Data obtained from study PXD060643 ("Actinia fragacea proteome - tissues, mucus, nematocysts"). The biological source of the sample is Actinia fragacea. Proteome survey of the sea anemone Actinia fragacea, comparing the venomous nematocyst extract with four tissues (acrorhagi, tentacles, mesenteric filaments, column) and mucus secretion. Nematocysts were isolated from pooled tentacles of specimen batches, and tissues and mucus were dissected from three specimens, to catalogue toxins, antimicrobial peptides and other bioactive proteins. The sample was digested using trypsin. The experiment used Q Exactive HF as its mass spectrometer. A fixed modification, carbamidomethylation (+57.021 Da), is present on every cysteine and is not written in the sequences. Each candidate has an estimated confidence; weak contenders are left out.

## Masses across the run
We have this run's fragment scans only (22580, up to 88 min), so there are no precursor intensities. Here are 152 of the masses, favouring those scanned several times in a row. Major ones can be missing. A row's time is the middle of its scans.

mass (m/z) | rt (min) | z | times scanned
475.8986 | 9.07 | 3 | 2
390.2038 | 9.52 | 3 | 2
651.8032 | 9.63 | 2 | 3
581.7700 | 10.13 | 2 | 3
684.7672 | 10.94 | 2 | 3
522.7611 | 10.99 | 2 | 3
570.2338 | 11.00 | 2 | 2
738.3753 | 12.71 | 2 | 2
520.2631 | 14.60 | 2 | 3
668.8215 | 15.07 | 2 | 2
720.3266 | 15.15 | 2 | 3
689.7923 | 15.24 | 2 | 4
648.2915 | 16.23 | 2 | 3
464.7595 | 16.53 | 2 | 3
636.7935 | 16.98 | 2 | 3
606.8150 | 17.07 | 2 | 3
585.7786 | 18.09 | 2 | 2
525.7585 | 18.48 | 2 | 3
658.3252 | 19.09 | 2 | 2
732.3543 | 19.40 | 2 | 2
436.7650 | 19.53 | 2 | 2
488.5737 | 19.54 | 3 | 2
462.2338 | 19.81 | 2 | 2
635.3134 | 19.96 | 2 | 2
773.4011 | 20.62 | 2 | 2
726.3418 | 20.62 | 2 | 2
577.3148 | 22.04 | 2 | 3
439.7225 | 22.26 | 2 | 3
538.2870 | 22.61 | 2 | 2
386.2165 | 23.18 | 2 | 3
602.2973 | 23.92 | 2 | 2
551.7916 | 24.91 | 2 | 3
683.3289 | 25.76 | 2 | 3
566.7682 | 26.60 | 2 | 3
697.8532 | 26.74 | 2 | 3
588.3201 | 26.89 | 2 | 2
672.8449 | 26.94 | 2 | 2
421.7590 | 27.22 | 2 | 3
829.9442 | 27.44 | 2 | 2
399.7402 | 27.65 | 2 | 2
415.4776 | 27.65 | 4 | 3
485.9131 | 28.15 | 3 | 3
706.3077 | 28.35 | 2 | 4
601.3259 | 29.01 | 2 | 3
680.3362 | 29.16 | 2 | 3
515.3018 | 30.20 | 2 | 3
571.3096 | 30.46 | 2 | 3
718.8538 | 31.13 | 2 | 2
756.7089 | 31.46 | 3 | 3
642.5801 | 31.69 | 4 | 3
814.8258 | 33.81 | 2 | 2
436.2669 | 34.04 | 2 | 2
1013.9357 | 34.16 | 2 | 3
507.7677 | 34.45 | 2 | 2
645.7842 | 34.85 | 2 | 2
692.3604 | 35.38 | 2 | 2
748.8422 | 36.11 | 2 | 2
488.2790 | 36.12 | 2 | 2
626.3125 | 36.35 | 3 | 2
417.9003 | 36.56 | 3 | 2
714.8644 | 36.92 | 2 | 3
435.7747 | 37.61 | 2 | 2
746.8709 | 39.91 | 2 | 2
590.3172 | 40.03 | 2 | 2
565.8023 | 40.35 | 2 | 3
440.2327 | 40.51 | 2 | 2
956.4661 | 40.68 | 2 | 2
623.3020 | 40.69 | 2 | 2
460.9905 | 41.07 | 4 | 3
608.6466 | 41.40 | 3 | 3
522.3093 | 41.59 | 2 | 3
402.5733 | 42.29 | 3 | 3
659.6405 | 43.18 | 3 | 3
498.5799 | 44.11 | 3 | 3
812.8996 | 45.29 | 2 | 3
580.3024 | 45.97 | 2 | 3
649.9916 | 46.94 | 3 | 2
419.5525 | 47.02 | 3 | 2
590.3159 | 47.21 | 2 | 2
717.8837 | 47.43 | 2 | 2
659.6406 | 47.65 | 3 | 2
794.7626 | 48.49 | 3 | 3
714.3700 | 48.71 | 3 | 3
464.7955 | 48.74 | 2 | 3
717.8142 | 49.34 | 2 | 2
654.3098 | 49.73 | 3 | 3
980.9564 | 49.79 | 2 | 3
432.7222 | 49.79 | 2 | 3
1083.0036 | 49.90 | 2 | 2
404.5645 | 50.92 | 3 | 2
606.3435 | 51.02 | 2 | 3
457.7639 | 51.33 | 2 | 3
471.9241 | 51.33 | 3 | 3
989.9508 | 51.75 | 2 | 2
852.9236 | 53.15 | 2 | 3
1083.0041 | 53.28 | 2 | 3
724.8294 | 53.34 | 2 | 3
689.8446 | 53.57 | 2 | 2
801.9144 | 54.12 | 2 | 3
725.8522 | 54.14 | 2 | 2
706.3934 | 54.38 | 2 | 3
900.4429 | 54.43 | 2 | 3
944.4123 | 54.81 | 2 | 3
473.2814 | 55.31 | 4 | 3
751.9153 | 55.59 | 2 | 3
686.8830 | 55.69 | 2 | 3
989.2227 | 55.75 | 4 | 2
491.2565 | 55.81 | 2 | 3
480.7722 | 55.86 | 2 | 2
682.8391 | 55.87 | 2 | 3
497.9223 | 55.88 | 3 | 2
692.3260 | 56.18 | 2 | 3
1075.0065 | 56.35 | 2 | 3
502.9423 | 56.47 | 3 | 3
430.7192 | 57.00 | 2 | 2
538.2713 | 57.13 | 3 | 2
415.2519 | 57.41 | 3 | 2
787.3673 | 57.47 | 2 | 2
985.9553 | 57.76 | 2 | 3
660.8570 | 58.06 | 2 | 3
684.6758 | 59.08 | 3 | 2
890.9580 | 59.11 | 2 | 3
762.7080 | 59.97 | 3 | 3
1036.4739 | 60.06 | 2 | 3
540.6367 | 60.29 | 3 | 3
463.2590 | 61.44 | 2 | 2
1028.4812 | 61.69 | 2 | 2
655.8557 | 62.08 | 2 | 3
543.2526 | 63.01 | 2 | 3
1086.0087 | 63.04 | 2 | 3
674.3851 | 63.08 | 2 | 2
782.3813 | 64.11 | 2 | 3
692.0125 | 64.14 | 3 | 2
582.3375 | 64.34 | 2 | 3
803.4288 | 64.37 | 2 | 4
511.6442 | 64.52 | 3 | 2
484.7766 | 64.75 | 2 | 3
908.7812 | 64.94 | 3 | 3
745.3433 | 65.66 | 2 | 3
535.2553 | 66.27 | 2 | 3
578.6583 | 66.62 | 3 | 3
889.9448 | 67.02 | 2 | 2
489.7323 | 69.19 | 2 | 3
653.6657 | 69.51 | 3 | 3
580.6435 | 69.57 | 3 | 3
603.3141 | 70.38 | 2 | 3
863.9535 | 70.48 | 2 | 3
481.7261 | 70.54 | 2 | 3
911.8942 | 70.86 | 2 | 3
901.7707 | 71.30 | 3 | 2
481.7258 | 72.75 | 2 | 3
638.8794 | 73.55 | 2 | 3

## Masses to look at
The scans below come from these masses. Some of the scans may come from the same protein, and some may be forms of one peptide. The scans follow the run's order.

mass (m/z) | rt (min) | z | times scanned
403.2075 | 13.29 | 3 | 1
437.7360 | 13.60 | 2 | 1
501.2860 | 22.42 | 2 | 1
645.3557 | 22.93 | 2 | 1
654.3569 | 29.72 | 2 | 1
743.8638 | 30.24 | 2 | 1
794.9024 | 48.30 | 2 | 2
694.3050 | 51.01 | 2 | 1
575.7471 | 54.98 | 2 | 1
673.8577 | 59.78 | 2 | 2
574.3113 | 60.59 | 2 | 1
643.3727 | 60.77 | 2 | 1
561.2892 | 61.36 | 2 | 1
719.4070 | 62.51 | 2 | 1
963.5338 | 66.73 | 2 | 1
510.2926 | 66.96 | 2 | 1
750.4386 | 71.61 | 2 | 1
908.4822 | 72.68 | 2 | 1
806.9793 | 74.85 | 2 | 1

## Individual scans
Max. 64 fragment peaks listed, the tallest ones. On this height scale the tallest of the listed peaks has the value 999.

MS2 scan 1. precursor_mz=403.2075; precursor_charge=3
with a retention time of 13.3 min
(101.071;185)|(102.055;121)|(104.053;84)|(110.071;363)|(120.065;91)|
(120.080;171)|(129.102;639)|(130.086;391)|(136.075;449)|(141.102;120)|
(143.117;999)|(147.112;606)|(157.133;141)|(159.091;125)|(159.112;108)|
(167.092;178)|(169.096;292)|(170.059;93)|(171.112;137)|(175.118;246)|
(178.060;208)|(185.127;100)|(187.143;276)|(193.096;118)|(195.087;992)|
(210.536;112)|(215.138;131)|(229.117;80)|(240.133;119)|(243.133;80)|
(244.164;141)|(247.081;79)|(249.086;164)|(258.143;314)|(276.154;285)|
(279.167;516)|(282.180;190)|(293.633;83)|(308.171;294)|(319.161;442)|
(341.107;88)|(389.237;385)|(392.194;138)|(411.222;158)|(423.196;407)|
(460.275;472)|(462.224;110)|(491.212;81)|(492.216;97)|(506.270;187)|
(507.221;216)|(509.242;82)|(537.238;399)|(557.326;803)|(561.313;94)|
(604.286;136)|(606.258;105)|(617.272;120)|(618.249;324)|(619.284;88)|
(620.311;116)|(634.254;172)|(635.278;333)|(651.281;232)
Interpretation: GHLDNNPALEK
P(correct): 99%
Source protein: 60S acidic ribosomal protein P0 (LOC116299765, A0A6P8IEL0, Actinia tenebrosa)
Assigned peaks: 147.11 -> y1, 276.15 -> y2, 389.24 -> y3, 460.28 -> y4, 557.33 -> y5, 279.17 -> y5^2+, 195.09 -> b2, 308.17 -> b3, 423.20 -> b4, 537.24 -> b5, 651.28 -> b6, 129.10 -> y1-H2O, 130.09 -> y1-NH3, 258.14 -> y2-H2O, 634.25 -> b6-NH3, 167.09 -> a2, 509.24 -> a5, 141.10 -> int PA-CO, 157.13 -> int AL-CO, 169.10 -> int PA, 185.13 -> int AL, 215.14 -> int LE-CO, 229.12 -> int LD, 243.13 -> int LE, 282.18 -> int PAL, 411.22 -> int PALE, 102.06 -> immonium E, 110.07 -> immonium H

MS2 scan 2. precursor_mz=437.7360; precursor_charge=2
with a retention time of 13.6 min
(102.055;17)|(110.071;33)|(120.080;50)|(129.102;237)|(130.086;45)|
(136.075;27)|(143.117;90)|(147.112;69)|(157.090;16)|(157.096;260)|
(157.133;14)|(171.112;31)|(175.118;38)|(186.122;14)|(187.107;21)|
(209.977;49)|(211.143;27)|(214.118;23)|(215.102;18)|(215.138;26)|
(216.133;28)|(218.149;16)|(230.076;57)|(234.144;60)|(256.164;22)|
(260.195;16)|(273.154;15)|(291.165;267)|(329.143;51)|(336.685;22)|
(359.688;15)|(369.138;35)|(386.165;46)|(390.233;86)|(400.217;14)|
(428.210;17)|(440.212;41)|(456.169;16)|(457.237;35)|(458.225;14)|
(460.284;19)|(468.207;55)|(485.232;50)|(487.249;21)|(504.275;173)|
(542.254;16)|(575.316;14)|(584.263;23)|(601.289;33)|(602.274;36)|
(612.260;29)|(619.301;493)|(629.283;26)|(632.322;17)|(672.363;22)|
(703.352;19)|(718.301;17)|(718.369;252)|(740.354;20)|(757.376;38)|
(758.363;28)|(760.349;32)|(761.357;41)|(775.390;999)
Interpretation: VGVDNVGSK
P(correct): 99%
Source protein: 60S acidic ribosomal protein P0 (LOC116299765, A0A6P8IEL0, Actinia tenebrosa)
Assigned peaks: 147.11 -> y1, 234.14 -> y2, 291.17 -> y3, 390.23 -> y4, 504.28 -> y5, 619.30 -> y6, 718.37 -> y7, 359.69 -> y7^2+, 775.39 -> y8, 157.10 -> b2, 256.16 -> b3, 485.23 -> b5, 130.09 -> y1-NH3, 216.13 -> y2-H2O, 273.15 -> y3-H2O, 187.11 -> y4-NH3^2+, 487.25 -> y5-NH3, 601.29 -> y6-H2O, 602.27 -> y6-NH3, 757.38 -> y8-H2O, 758.36 -> y8-NH3, 468.21 -> b5-NH3, 129.10 -> a2, 457.24 -> a5, 186.12 -> int NV-CO, 214.12 -> int NV, 215.10 -> int VD, 230.08 -> int DN, 329.14 -> int VDN, 386.17 -> int GVDN, 428.21 -> int VDNV

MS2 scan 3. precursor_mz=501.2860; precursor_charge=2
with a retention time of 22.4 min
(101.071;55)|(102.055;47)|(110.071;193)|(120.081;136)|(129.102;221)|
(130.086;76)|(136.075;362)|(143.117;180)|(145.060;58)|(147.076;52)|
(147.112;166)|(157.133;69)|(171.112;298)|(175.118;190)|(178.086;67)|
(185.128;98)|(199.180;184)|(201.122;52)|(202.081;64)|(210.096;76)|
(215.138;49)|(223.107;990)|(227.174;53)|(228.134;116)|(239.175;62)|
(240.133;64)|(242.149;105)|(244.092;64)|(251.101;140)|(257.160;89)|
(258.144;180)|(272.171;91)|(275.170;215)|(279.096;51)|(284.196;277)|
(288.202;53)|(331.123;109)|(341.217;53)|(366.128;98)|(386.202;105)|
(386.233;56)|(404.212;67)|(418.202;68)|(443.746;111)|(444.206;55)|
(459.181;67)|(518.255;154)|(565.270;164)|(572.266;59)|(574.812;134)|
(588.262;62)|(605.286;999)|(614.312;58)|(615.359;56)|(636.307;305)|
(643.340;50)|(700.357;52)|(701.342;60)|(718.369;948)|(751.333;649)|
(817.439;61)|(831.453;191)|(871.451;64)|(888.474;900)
Interpretation: IGIISNEQK
P(correct): 99%
Source protein: Uncharacterized protein LOC116287120 isoform X4 (LOC116287120, A0A6P8GZL2, Actinia tenebrosa)
Assigned peaks: 147.11 -> y1, 275.17 -> y2, 404.21 -> y3, 518.26 -> y4, 605.29 -> y5, 718.37 -> y6, 831.45 -> y7, 888.47 -> y8, 171.11 -> b2, 284.20 -> b3, 129.10 -> y1-H2O, 130.09 -> y1-NH3, 257.16 -> y2-H2O, 258.14 -> y2-NH3, 386.20 -> y3-H2O, 588.26 -> y5-NH3, 700.36 -> y6-H2O, 701.34 -> y6-NH3, 871.45 -> y8-NH3, 143.12 -> a2, 199.18 -> int II-CO, 201.12 -> int IS, 202.08 -> int SN, 227.17 -> int II, 244.09 -> int NE, 331.12 -> int SNE, 444.21 -> int ISNE, 459.18 -> int SNEQ, 101.07 -> immonium Q, 102.06 -> immonium E

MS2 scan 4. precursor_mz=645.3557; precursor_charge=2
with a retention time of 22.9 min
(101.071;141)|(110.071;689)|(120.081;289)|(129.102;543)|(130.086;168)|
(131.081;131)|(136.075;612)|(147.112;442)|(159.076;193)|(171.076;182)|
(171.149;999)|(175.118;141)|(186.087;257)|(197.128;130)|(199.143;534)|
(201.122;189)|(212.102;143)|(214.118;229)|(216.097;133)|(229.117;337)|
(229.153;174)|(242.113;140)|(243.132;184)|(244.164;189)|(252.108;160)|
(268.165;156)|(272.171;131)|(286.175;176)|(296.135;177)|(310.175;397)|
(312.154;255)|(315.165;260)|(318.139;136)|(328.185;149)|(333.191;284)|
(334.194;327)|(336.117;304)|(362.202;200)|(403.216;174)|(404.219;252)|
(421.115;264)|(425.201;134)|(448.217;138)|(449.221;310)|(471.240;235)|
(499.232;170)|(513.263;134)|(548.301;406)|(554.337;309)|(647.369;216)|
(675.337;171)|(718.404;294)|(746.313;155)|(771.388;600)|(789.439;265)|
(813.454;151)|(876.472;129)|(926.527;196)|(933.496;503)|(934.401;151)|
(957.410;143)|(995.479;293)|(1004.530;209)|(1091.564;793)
Interpretation: VVSAGSAAVSVGSAK
P(correct): 99%
Source protein: Sperm flagellar protein 2-like (LOC116297120, A0A6P8I0A0, Actinia tenebrosa)
Assigned peaks: 147.11 -> y1, 362.20 -> y4, 548.30 -> y6, 647.37 -> y7, 718.40 -> y8, 789.44 -> y9, 876.47 -> y10, 933.50 -> y11, 1004.53 -> y12, 1091.56 -> y13, 199.14 -> b2, 286.18 -> b3, 129.10 -> y1-H2O, 130.09 -> y1-NH3, 201.12 -> y2-NH3, 268.17 -> b3-H2O, 171.15 -> a2, 216.10 -> int SAG, 315.17 -> int VSAG

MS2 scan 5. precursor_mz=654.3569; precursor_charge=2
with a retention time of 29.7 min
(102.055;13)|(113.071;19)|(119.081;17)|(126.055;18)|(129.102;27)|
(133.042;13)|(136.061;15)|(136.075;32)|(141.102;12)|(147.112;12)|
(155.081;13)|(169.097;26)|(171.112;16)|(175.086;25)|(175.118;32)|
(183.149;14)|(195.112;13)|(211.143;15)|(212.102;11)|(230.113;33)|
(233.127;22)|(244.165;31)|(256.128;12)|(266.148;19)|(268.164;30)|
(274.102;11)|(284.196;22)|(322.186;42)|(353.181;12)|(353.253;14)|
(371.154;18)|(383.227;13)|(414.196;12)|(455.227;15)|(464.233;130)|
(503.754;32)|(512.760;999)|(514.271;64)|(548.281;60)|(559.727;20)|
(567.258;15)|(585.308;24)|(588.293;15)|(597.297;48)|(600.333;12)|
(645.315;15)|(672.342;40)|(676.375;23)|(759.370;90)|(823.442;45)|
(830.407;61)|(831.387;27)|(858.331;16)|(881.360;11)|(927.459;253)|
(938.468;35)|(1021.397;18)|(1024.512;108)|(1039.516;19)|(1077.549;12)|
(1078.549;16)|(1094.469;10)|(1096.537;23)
Interpretation: LGLPPASSAPGNAR
P(correct): 99%
Source protein: Deleted in malignant brain tumors 1 protein-like (LOC116292171, A0A6P8HHI3, Actinia tenebrosa)
Assigned peaks: 175.12 -> y1, 514.27 -> y5, 585.31 -> y6, 672.34 -> y7, 759.37 -> y8, 830.41 -> y9, 927.46 -> y10, 464.23 -> y10^2+, 1024.51 -> y11, 512.76 -> y11^2+, 171.11 -> b2, 284.20 -> b3, 455.23 -> y10-H2O^2+, 503.75 -> y11-H2O^2+, 141.10 -> int PA-CO, 155.08 -> int PG, 169.10 -> int PA, 183.15 -> int LP-CO, 195.11 -> int PP, 211.14 -> int LP, 256.13 -> int PAS, 266.15 -> int PPA, 268.16 -> int GLP, 353.18 -> int PPAS, 414.20 -> int PASSA

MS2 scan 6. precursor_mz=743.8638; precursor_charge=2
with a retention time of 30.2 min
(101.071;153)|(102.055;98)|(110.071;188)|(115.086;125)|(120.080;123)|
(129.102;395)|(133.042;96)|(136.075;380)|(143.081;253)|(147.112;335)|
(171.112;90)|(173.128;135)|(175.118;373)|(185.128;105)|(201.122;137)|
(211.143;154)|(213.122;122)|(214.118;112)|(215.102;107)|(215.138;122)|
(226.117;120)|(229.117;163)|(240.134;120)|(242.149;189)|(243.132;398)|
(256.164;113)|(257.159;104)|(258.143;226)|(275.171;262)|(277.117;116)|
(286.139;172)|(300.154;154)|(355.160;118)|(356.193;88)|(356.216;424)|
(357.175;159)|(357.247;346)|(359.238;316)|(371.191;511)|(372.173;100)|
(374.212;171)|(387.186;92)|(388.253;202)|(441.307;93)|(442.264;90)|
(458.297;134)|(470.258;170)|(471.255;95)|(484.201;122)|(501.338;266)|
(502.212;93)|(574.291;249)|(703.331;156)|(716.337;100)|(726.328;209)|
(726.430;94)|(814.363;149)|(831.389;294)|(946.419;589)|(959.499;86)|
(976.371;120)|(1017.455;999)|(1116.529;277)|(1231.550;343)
Interpretation: AALDVADQEAEAQR
P(correct): 99%
Source protein: Sperm flagellar protein 2-like (LOC116297120, A0A6P8I0A0, Actinia tenebrosa)
Assigned peaks: 175.12 -> y1, 374.21 -> y3, 574.29 -> y5, 703.33 -> y6, 831.39 -> y7, 946.42 -> y8, 1017.46 -> y9, 1116.53 -> y10, 1231.55 -> y11, 143.08 -> b2, 256.16 -> b3, 371.19 -> b4, 470.26 -> b5, 814.36 -> y7-NH3, 115.09 -> a2, 442.26 -> a5, 286.14 -> int DVA, 300.15 -> int ALD, 101.07 -> immonium Q, 102.06 -> immonium E

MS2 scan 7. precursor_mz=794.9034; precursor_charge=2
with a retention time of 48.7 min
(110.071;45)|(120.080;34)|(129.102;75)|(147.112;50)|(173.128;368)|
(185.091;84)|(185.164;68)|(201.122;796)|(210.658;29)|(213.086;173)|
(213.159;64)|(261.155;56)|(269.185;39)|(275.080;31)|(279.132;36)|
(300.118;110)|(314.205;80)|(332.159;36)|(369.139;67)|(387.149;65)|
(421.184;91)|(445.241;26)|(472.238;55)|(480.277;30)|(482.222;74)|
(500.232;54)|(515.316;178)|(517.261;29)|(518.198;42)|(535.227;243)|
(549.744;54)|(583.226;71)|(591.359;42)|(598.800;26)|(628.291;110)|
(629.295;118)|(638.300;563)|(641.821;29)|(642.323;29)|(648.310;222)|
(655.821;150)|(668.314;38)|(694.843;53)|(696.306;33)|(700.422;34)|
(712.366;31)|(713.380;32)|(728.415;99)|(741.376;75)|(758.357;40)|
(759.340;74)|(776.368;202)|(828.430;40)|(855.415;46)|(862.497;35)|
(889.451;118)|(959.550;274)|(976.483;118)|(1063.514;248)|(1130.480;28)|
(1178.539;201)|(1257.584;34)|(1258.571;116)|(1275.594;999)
Interpretation: SLIPDSSLQLNCNK
P(correct): 99%
Source protein: Uncharacterized protein LOC116287120 isoform X4 (LOC116287120, A0A6P8GZL2, Actinia tenebrosa)
Assigned peaks: 147.11 -> y1, 261.16 -> y2, 421.18 -> y3, 535.23 -> y4, 648.31 -> y5, 776.37 -> y6, 889.45 -> y7, 976.48 -> y8, 1063.51 -> y9, 1178.54 -> y10, 1275.59 -> y11, 638.30 -> y11^2+, 694.84 -> y12^2+, 201.12 -> b2, 314.21 -> b3, 129.10 -> y1-H2O, 518.20 -> y4-NH3, 759.34 -> y6-NH3, 1257.58 -> y11-H2O, 1258.57 -> y11-NH3, 629.30 -> y11-H2O^2+, 173.13 -> a2, 185.09 -> int PD-CO, 213.09 -> int PD, 275.08 -> int NC, 300.12 -> int PDS, 387.15 -> int PDSS, 500.23 -> int PDSSL, 628.29 -> int PDSSLQ
Looks chimeric with: VILHQHPPCNNIPSFLPASLK, charge 3, m/z 794.76; its peaks: 213.16 -> b2, 515.32 -> y5, 591.36 -> b5, 728.42 -> b6, 862.50 -> y8, 959.55 -> y9

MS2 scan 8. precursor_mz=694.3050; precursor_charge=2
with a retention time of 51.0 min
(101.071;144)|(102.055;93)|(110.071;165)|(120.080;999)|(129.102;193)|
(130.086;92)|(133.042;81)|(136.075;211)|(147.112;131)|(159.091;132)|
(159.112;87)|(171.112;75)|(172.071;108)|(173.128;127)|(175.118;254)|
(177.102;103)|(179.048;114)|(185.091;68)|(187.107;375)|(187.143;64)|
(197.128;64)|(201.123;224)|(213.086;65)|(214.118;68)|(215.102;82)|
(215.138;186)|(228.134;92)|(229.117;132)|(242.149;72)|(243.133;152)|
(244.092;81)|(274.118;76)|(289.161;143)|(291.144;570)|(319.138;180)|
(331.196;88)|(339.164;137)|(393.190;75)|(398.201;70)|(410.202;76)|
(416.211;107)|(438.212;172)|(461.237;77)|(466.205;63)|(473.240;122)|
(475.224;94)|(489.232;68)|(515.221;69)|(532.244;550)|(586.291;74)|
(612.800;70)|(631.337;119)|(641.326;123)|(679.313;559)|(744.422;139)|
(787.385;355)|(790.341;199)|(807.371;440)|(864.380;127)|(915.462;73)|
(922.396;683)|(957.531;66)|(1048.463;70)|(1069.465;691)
Interpretation: GGGFFDQFGGENR
P(correct): 99%
Source protein: Eukaryotic translation initiation factor 4H (LOC116308082, A0A6P8J947, Actinia tenebrosa)
Assigned peaks: 175.12 -> y1, 289.16 -> y2, 475.22 -> y4, 532.24 -> y5, 679.31 -> y6, 807.37 -> y7, 922.40 -> y8, 1069.47 -> y9, 172.07 -> b3, 319.14 -> b4, 466.21 -> b5, 515.22 -> y5-NH3, 790.34 -> y7-NH3, 291.14 -> a4, 438.21 -> a5, 244.09 -> int DQ, 101.07 -> immonium Q, 102.06 -> immonium E, 120.08 -> immonium F

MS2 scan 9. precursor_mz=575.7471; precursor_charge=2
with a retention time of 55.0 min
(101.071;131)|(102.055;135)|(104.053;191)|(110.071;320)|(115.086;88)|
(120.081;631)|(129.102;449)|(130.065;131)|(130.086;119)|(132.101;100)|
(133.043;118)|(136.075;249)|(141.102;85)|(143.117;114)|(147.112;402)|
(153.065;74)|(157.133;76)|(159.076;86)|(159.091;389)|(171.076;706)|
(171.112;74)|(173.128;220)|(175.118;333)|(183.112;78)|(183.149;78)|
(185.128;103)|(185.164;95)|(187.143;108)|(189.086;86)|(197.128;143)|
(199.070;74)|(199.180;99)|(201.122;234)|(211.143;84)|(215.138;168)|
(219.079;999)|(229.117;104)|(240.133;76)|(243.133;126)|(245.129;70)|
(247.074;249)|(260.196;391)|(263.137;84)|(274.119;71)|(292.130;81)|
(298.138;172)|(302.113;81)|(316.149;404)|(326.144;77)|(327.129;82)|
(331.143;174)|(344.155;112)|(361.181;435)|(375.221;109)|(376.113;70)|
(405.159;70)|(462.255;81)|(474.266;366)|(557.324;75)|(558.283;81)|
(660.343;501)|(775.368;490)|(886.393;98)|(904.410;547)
Interpretation: DMEDWLGER
P(correct): 99%
Source protein: Sperm flagellar protein 2-like (LOC116297120, A0A6P8I0A0, Actinia tenebrosa)
Assigned peaks: 175.12 -> y1, 361.18 -> y3, 474.27 -> y4, 660.34 -> y5, 775.37 -> y6, 904.41 -> y7, 247.07 -> b2, 376.11 -> b3, 344.16 -> y3-NH3, 886.39 -> y7-H2O, 219.08 -> a2, 102.06 -> immonium E, 104.05 -> immonium M, 159.09 -> immonium W

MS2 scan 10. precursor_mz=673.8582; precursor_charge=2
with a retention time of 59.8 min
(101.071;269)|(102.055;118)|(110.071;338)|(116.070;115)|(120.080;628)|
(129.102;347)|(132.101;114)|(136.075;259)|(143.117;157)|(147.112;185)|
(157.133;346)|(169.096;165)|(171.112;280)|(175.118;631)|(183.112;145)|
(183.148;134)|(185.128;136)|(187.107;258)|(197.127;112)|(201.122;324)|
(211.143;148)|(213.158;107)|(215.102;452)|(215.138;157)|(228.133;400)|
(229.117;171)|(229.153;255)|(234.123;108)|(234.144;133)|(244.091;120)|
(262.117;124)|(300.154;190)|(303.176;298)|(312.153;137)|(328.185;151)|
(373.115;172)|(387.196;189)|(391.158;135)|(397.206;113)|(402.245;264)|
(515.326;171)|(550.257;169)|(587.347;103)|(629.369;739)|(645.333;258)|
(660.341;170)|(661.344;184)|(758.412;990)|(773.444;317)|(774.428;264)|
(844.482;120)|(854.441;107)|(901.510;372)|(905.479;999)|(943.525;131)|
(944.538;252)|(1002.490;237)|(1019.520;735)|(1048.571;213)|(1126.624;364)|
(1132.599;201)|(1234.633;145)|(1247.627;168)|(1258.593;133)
Interpretation: VDLNFENLVQR
P(correct): 99%
Source protein: Sperm flagellar protein 2-like (LOC116297120, A0A6P8I0A0, Actinia tenebrosa)
Assigned peaks: 175.12 -> y1, 303.18 -> y2, 402.25 -> y3, 515.33 -> y4, 629.37 -> y5, 758.41 -> y6, 905.48 -> y7, 1019.52 -> y8, 1132.60 -> y9, 1247.63 -> y10, 215.10 -> b2, 328.19 -> b3, 1002.49 -> y8-NH3, 187.11 -> a2, 201.12 -> int DL-CO, 213.16 -> int LV, 228.13 -> int LN, 229.12 -> int DL, 234.12 -> int NF-CO, 244.09 -> int EN, 262.12 -> int NF, 391.16 -> int NFE, 101.07 -> immonium Q, 102.06 -> immonium E, 120.08 -> immonium F

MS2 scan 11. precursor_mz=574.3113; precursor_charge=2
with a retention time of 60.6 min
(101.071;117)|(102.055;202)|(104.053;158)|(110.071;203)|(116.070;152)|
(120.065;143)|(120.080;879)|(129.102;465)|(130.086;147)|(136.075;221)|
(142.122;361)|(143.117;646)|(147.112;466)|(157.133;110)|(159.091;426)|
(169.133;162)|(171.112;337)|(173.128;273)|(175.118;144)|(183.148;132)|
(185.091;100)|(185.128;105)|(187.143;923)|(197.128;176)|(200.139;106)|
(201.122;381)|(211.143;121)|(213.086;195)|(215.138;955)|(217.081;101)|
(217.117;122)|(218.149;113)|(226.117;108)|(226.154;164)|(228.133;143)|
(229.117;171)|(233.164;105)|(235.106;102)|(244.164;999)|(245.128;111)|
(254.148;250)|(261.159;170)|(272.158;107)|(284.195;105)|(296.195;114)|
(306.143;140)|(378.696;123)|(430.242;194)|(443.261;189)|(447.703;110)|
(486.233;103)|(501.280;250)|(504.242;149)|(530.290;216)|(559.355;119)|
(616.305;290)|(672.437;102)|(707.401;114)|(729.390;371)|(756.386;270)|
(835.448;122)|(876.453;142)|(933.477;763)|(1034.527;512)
Interpretation: ITGFLDAWPK
P(correct): 99%
Source protein: Sperm flagellar protein 2-like (LOC116297120, A0A6P8I0A0, Actinia tenebrosa)
Assigned peaks: 147.11 -> y1, 244.16 -> y2, 430.24 -> y3, 501.28 -> y4, 616.31 -> y5, 729.39 -> y6, 876.45 -> y7, 933.48 -> y8, 1034.53 -> y9, 215.14 -> b2, 272.16 -> b3, 129.10 -> y1-H2O, 130.09 -> y1-NH3, 226.15 -> y2-H2O, 197.13 -> b2-H2O, 254.15 -> b3-H2O, 187.14 -> a2, 201.12 -> int LD-CO, 229.12 -> int LD, 233.16 -> int FL-CO, 261.16 -> int FL, 306.14 -> int TGF, 486.23 -> int LDAW, 120.08 -> immonium F, 159.09 -> immonium W

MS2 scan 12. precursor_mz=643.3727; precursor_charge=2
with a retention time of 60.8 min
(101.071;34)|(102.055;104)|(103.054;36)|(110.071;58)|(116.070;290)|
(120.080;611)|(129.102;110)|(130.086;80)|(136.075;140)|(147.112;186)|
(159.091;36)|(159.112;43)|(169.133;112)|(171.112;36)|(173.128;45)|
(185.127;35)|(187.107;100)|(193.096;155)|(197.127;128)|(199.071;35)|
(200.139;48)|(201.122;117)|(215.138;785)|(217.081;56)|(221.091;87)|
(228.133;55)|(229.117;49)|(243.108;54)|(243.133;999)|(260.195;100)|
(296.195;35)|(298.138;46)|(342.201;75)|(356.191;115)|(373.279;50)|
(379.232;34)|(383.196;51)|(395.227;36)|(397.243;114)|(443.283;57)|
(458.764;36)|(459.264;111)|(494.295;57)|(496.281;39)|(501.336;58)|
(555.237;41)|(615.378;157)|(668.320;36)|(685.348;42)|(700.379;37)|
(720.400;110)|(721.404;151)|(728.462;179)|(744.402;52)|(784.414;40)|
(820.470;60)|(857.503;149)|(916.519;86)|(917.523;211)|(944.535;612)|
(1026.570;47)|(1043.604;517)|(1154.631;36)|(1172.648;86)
Interpretation: LEVSELNQLLK
P(correct): 99%
Source protein: 39S ribosomal protein L12, mitochondrial-like (LOC116304913, A0A6P8IX02, Actinia tenebrosa)
Assigned peaks: 147.11 -> y1, 260.20 -> y2, 373.28 -> y3, 501.34 -> y4, 615.38 -> y5, 728.46 -> y6, 857.50 -> y7, 944.54 -> y8, 1043.60 -> y9, 1172.65 -> y10, 243.13 -> b2, 342.20 -> b3, 129.10 -> y1-H2O, 130.09 -> y1-NH3, 1026.57 -> y9-NH3, 1154.63 -> y10-H2O, 215.14 -> a2, 159.11 -> int VS-CO, 187.11 -> int VS, 199.07 -> int SE-H2O, 200.14 -> int LN-CO, 201.12 -> int EV-CO, 217.08 -> int SE, 228.13 -> int LN, 229.12 -> int EV, 243.11 -> int NQ, 356.19 -> int LNQ, 101.07 -> immonium Q, 102.06 -> immonium E

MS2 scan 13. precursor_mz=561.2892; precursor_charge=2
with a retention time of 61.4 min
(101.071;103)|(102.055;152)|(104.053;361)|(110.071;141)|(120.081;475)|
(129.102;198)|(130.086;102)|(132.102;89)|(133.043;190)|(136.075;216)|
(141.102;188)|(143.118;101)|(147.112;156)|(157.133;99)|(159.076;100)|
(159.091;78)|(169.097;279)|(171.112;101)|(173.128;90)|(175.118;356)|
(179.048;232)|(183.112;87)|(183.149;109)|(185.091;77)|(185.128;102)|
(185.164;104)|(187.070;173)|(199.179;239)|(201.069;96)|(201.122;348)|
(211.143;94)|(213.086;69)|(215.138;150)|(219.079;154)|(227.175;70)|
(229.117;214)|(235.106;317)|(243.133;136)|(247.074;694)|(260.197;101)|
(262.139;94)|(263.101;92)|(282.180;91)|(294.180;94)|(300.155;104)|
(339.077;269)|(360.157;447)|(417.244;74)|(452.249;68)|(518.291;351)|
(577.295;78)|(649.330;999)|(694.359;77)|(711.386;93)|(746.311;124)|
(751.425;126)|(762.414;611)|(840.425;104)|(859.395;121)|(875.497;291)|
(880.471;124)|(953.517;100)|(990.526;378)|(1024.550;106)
Interpretation: MDLLMTLER
P(correct): 99%
Source protein: Sperm flagellar protein 2-like (LOC116297120, A0A6P8I0A0, Actinia tenebrosa)
Assigned peaks: 175.12 -> y1, 417.24 -> y3, 518.29 -> y4, 649.33 -> y5, 762.41 -> y6, 875.50 -> y7, 990.53 -> y8, 247.07 -> b2, 360.16 -> b3, 219.08 -> a2, 102.06 -> immonium E, 104.05 -> immonium M

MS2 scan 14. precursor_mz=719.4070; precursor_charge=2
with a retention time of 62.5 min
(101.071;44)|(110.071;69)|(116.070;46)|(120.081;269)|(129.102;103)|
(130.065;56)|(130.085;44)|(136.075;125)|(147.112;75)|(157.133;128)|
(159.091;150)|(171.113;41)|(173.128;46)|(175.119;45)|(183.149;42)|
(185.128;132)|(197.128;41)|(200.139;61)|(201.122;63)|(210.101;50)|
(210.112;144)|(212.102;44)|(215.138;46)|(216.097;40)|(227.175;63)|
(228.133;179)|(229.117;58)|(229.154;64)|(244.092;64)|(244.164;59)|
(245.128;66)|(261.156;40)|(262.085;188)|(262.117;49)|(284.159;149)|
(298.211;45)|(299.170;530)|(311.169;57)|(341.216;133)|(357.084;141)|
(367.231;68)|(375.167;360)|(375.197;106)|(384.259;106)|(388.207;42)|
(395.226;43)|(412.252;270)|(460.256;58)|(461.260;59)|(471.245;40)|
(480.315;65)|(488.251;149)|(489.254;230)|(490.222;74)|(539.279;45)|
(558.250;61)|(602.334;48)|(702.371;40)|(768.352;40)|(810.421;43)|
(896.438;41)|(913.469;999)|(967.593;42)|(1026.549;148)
Interpretation: ALNLLPNVLDGGNK
P(correct): 99%
Source protein: DNA mismatch repair protein MSH2 (LOC116286300, A0A6P8GZU7, Actinia tenebrosa)
Assigned peaks: 147.11 -> y1, 261.16 -> y2, 375.20 -> y4, 490.22 -> y5, 702.37 -> y7, 913.47 -> y9, 1026.55 -> y10, 185.13 -> b2, 299.17 -> b3, 412.25 -> b4, 129.10 -> y1-H2O, 130.09 -> y1-NH3, 896.44 -> y9-NH3, 395.23 -> b4-NH3, 157.13 -> a2, 384.26 -> a4, 311.17 -> int PNV, 341.22 -> int LNL, 539.28 -> int PNVLD

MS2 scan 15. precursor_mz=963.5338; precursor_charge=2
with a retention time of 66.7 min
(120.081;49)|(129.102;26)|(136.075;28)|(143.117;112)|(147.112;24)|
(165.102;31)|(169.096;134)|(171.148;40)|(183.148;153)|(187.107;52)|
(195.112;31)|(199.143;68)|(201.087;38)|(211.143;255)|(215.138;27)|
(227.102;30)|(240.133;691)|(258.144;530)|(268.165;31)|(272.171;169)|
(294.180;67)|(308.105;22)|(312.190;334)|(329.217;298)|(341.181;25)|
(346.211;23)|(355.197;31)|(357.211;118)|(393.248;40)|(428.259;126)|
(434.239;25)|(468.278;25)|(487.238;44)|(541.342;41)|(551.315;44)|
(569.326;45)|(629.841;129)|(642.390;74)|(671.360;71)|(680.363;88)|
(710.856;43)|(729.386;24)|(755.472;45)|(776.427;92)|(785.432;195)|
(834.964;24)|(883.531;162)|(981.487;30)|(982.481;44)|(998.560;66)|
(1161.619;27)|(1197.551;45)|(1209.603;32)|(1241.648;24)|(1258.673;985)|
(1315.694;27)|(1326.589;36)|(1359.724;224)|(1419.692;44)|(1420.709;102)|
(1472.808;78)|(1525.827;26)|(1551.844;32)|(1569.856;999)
Interpretation: VSAVPLTPYDQLTIGVPR
P(correct): 99%
Source protein: NAD(P) transhydrogenase, mitochondrial (LOC116305171, A0A6P8IV90, Actinia tenebrosa)
Assigned peaks: 272.17 -> y2, 428.26 -> y4, 541.34 -> y5, 642.39 -> y6, 755.47 -> y7, 883.53 -> y8, 998.56 -> y9, 1161.62 -> y10, 1258.67 -> y11, 629.84 -> y11^2+, 1359.72 -> y12, 680.36 -> y12^2+, 1472.81 -> y13, 1569.86 -> y14, 785.43 -> y14^2+, 834.96 -> y15^2+, 187.11 -> b2, 258.14 -> b3, 357.21 -> b4, 1241.65 -> y11-NH3, 671.36 -> y12-H2O^2+, 1551.84 -> y14-H2O, 776.43 -> y14-H2O^2+, 169.10 -> b2-H2O, 240.13 -> b3-H2O, 329.22 -> a4, 183.15 -> int PL-CO, 211.14 -> int PL, 215.14 -> int LT, 268.17 -> int AVP, 294.18 -> int PLT-H2O, 312.19 -> int PLT, 355.20 -> int SAVP, 136.08 -> immonium Y

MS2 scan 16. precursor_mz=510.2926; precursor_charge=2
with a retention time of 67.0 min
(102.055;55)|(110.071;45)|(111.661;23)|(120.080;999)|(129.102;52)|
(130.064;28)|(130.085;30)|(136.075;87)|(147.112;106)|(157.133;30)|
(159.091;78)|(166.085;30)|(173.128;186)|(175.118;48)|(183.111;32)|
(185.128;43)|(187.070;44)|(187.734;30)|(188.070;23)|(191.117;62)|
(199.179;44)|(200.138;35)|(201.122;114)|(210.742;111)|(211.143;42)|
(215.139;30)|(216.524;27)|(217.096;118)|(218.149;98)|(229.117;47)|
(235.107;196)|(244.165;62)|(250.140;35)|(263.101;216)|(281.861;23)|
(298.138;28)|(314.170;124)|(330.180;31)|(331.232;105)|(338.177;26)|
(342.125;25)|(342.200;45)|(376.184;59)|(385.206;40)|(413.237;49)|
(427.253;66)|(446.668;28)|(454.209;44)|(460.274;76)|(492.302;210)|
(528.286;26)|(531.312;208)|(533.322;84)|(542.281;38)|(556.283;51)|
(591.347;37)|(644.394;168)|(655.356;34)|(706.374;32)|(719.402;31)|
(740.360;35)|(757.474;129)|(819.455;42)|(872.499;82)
Interpretation: FDLLAELAK
P(correct): 99%
Source protein: Rap1 GTPase-GDP dissociation stimulator 1-like isoform X1 (LOC116288099, A0A6P8HDP8, Actinia tenebrosa)
Assigned peaks: 147.11 -> y1, 218.15 -> y2, 331.23 -> y3, 460.27 -> y4, 531.31 -> y5, 644.39 -> y6, 757.47 -> y7, 872.50 -> y8, 263.10 -> b2, 376.18 -> b3, 129.10 -> y1-H2O, 130.09 -> y1-NH3, 200.14 -> y2-H2O, 201.12 -> y2-NH3, 235.11 -> a2, 157.13 -> int LA-CO, 185.13 -> int LA, 229.12 -> int DL, 314.17 -> int LAE, 342.20 -> int DLL, 385.21 -> int AELA, 413.24 -> int DLLA, 427.25 -> int LLAE, 102.06 -> immonium E, 120.08 -> immonium F

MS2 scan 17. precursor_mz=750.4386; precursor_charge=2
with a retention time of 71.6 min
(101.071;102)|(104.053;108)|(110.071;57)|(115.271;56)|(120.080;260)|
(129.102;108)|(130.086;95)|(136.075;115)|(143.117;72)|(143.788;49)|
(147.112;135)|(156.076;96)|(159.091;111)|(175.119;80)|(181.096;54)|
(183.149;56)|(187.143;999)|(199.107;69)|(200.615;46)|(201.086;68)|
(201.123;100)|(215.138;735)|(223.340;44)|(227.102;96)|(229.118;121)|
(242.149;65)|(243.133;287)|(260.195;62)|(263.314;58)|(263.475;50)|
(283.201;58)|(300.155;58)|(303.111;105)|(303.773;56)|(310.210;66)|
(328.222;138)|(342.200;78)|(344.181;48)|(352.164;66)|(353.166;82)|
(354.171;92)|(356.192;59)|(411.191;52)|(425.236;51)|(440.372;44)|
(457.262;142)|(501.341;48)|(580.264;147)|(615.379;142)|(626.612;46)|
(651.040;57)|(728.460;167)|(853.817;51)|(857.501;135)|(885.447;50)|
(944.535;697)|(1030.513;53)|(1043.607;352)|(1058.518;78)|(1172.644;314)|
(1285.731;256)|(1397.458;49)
Against scan 12, the neutral mass is about 214.13 Da heavier. The peaks in common include scan 12's y2, y4, y5, y6, y7, y8, y9 and y10. Shifted by that mass: that scan's b2 to 457.26 (b4 here).
Interpretation: TILEVSELNQLLK
P(correct): 99%
Source protein: 39S ribosomal protein L12, mitochondrial-like (LOC116304913, A0A6P8IX02, Actinia tenebrosa)
Assigned peaks: 147.11 -> y1, 260.20 -> y2, 501.34 -> y4, 615.38 -> y5, 728.46 -> y6, 857.50 -> y7, 944.54 -> y8, 1043.61 -> y9, 1172.64 -> y10, 1285.73 -> y11, 215.14 -> b2, 328.22 -> b3, 457.26 -> b4, 129.10 -> y1-H2O, 130.09 -> y1-NH3, 310.21 -> b3-H2O, 187.14 -> a2, 201.12 -> int EV-CO, 229.12 -> int EV, 242.15 -> int QL, 243.13 -> int LE, 342.20 -> int LEV, 356.19 -> int LNQ, 101.07 -> immonium Q

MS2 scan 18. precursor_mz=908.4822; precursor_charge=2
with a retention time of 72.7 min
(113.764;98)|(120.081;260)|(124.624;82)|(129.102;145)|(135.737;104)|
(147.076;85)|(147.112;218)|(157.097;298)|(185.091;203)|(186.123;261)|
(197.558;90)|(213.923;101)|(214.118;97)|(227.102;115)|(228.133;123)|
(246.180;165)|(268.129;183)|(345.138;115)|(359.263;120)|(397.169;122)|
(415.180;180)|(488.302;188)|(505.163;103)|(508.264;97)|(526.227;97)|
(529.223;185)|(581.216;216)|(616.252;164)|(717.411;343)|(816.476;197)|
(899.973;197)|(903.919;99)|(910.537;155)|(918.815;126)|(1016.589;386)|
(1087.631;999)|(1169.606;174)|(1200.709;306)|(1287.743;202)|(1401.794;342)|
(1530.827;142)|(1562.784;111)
Interpretation: SPTENSIASLVSAAELVK
P(correct): 90%
Source protein: Mucin-5AC-like (LOC116307617, A0A6P8J1I3, Actinia tenebrosa)
Assigned peaks: 147.11 -> y1, 246.18 -> y2, 359.26 -> y3, 488.30 -> y4, 717.41 -> y7, 816.48 -> y8, 1016.59 -> y10, 1087.63 -> y11, 1200.71 -> y12, 1287.74 -> y13, 1401.79 -> y14, 1530.83 -> y15, 185.09 -> b2, 415.18 -> b4, 529.22 -> b5, 616.25 -> b6, 129.10 -> y1-H2O, 268.13 -> b3-H2O, 397.17 -> b4-H2O, 157.10 -> a2, 899.97 -> prec-NH3^2+, 345.14 -> int TEN

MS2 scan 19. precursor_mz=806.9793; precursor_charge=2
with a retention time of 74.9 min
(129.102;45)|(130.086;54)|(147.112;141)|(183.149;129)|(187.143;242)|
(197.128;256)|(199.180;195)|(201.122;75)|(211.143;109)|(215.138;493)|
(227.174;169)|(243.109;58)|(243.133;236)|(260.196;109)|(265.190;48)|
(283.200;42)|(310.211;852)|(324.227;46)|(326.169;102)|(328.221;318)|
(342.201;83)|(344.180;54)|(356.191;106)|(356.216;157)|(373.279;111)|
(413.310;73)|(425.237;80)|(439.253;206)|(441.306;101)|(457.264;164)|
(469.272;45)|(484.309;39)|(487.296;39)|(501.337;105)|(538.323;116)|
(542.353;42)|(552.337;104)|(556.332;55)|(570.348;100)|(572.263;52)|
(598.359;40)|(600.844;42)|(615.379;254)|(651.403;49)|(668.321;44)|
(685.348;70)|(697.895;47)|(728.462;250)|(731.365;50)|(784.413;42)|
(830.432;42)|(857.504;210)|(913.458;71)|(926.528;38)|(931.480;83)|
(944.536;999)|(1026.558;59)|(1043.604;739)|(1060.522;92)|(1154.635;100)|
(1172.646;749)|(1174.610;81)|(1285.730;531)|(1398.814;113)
Relative to scan 17, this peptide measures about 113.08 Da heavier. The peaks in common include scan 17's y4, y5, y6, y7, y8, y9, y10 and y11. Shifted by that mass: scan 17's b2 to 328.22 (b3 here), b3 to 441.31 (b4 here), b4 to 570.35 (b5 here).
Interpretation: LTILEVSELNQLLK
P(correct): 99%
Source protein: 39S ribosomal protein L12, mitochondrial-like (LOC116304913, A0A6P8IX02, Actinia tenebrosa)
Assigned peaks: 147.11 -> y1, 260.20 -> y2, 373.28 -> y3, 501.34 -> y4, 615.38 -> y5, 728.46 -> y6, 857.50 -> y7, 944.54 -> y8, 1043.60 -> y9, 1172.65 -> y10, 1285.73 -> y11, 1398.81 -> y12, 215.14 -> b2, 328.22 -> b3, 441.31 -> b4, 570.35 -> b5, 129.10 -> y1-H2O, 130.09 -> y1-NH3, 484.31 -> y4-NH3, 926.53 -> y8-H2O, 1154.64 -> y10-H2O, 197.13 -> b2-H2O, 310.21 -> b3-H2O, 552.34 -> b5-H2O, 651.40 -> b6-H2O, 187.14 -> a2, 413.31 -> a4, 542.35 -> a5, 199.18 -> int IL-CO, 227.17 -> int IL, 243.11 -> int NQ, 243.13 -> int LE, 342.20 -> int LEV, 356.19 -> int LNQ, 356.22 -> int ILE, 457.26 -> int TILE, 469.27 -> int LNQL
Looks chimeric with: DIPILETVEDIQAR, charge 2, m/z 806.43; its peaks: 326.17 -> b3, 439.25 -> b4, 487.30 -> y4, 731.37 -> y6, 830.43 -> y7, 931.48 -> y8, 1060.52 -> y9

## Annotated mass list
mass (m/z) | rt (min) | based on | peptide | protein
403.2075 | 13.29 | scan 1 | GHLDNNPALEK | 60S acidic ribosomal protein P0 (A0A6P8IEL0)
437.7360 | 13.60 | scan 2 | VGVDNVGSK | 60S acidic ribosomal protein P0 (A0A6P8IEL0)
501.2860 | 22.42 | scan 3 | IGIISNEQK | Uncharacterized protein LOC116287120 isoform X4 (A0A6P8GZL2)
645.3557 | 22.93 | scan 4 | VVSAGSAAVSVGSAK | Sperm flagellar protein 2-like (A0A6P8I0A0)
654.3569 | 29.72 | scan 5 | LGLPPASSAPGNAR | Deleted in malignant brain tumors 1 protein-like (A0A6P8HHI3)
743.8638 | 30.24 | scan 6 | AALDVADQEAEAQR | Sperm flagellar protein 2-like (A0A6P8I0A0)
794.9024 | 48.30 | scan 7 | SLIPDSSLQLNCNK | Uncharacterized protein LOC116287120 isoform X4 (A0A6P8GZL2)
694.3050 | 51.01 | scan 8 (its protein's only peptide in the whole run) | GGGFFDQFGGENR | Eukaryotic translation initiation factor 4H (A0A6P8J947) (rests on one peptide)
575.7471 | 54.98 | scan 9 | DMEDWLGER | Sperm flagellar protein 2-like (A0A6P8I0A0)
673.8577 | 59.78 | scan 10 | VDLNFENLVQR | Sperm flagellar protein 2-like (A0A6P8I0A0)
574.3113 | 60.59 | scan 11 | ITGFLDAWPK | Sperm flagellar protein 2-like (A0A6P8I0A0)
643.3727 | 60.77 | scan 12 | LEVSELNQLLK | 39S ribosomal protein L12, mitochondrial-like (A0A6P8IX02)
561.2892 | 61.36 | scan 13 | MDLLMTLER | Sperm flagellar protein 2-like (A0A6P8I0A0)
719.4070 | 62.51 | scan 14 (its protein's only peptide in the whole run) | ALNLLPNVLDGGNK | DNA mismatch repair protein MSH2 (A0A6P8GZU7) (rests on one peptide)
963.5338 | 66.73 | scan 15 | VSAVPLTPYDQLTIGVPR | NAD(P) transhydrogenase, mitochondrial (A0A6P8IV90)
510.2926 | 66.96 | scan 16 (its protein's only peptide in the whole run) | FDLLAELAK | Rap1 GTPase-GDP dissociation stimulator 1-like isoform X1 (A0A6P8HDP8) (rests on one peptide)
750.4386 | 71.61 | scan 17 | TILEVSELNQLLK | 39S ribosomal protein L12, mitochondrial-like (A0A6P8IX02)
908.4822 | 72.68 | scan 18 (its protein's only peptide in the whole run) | SPTENSIASLVSAAELVK | Mucin-5AC-like (A0A6P8J1I3) (rests on one peptide)
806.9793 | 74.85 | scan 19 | LTILEVSELNQLLK | 39S ribosomal protein L12, mitochondrial-like (A0A6P8IX02)

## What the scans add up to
- Scans 1 and 2: 2 peptides of 60S acidic ribosomal protein P0 (LOC116299765, A0A6P8IEL0, Actinia tenebrosa). These scans cover residues 30-38 and 67-77 of its 317 residues.
- Scans 3 and 7: 2 peptides of Uncharacterized protein LOC116287120 isoform X4 (LOC116287120, A0A6P8GZL2, Actinia tenebrosa). These scans cover residues 228-241 and 255-263 of its 313 residues.
- Scans 4, 6, 9, 10, 11 and 13: 6 peptides of Sperm flagellar protein 2-like (LOC116297120, A0A6P8I0A0, Actinia tenebrosa). These scans cover residues 148-158, 664-678, 917-926, 1446-1459, 1566-1574 and 1727-1735 of its 1966 residues.
- Scans 12, 17 and 19: 3 peptides of 39S ribosomal protein L12, mitochondrial-like (LOC116304913, A0A6P8IX02, Actinia tenebrosa). These scans cover residues 53-66 of its 173 residues.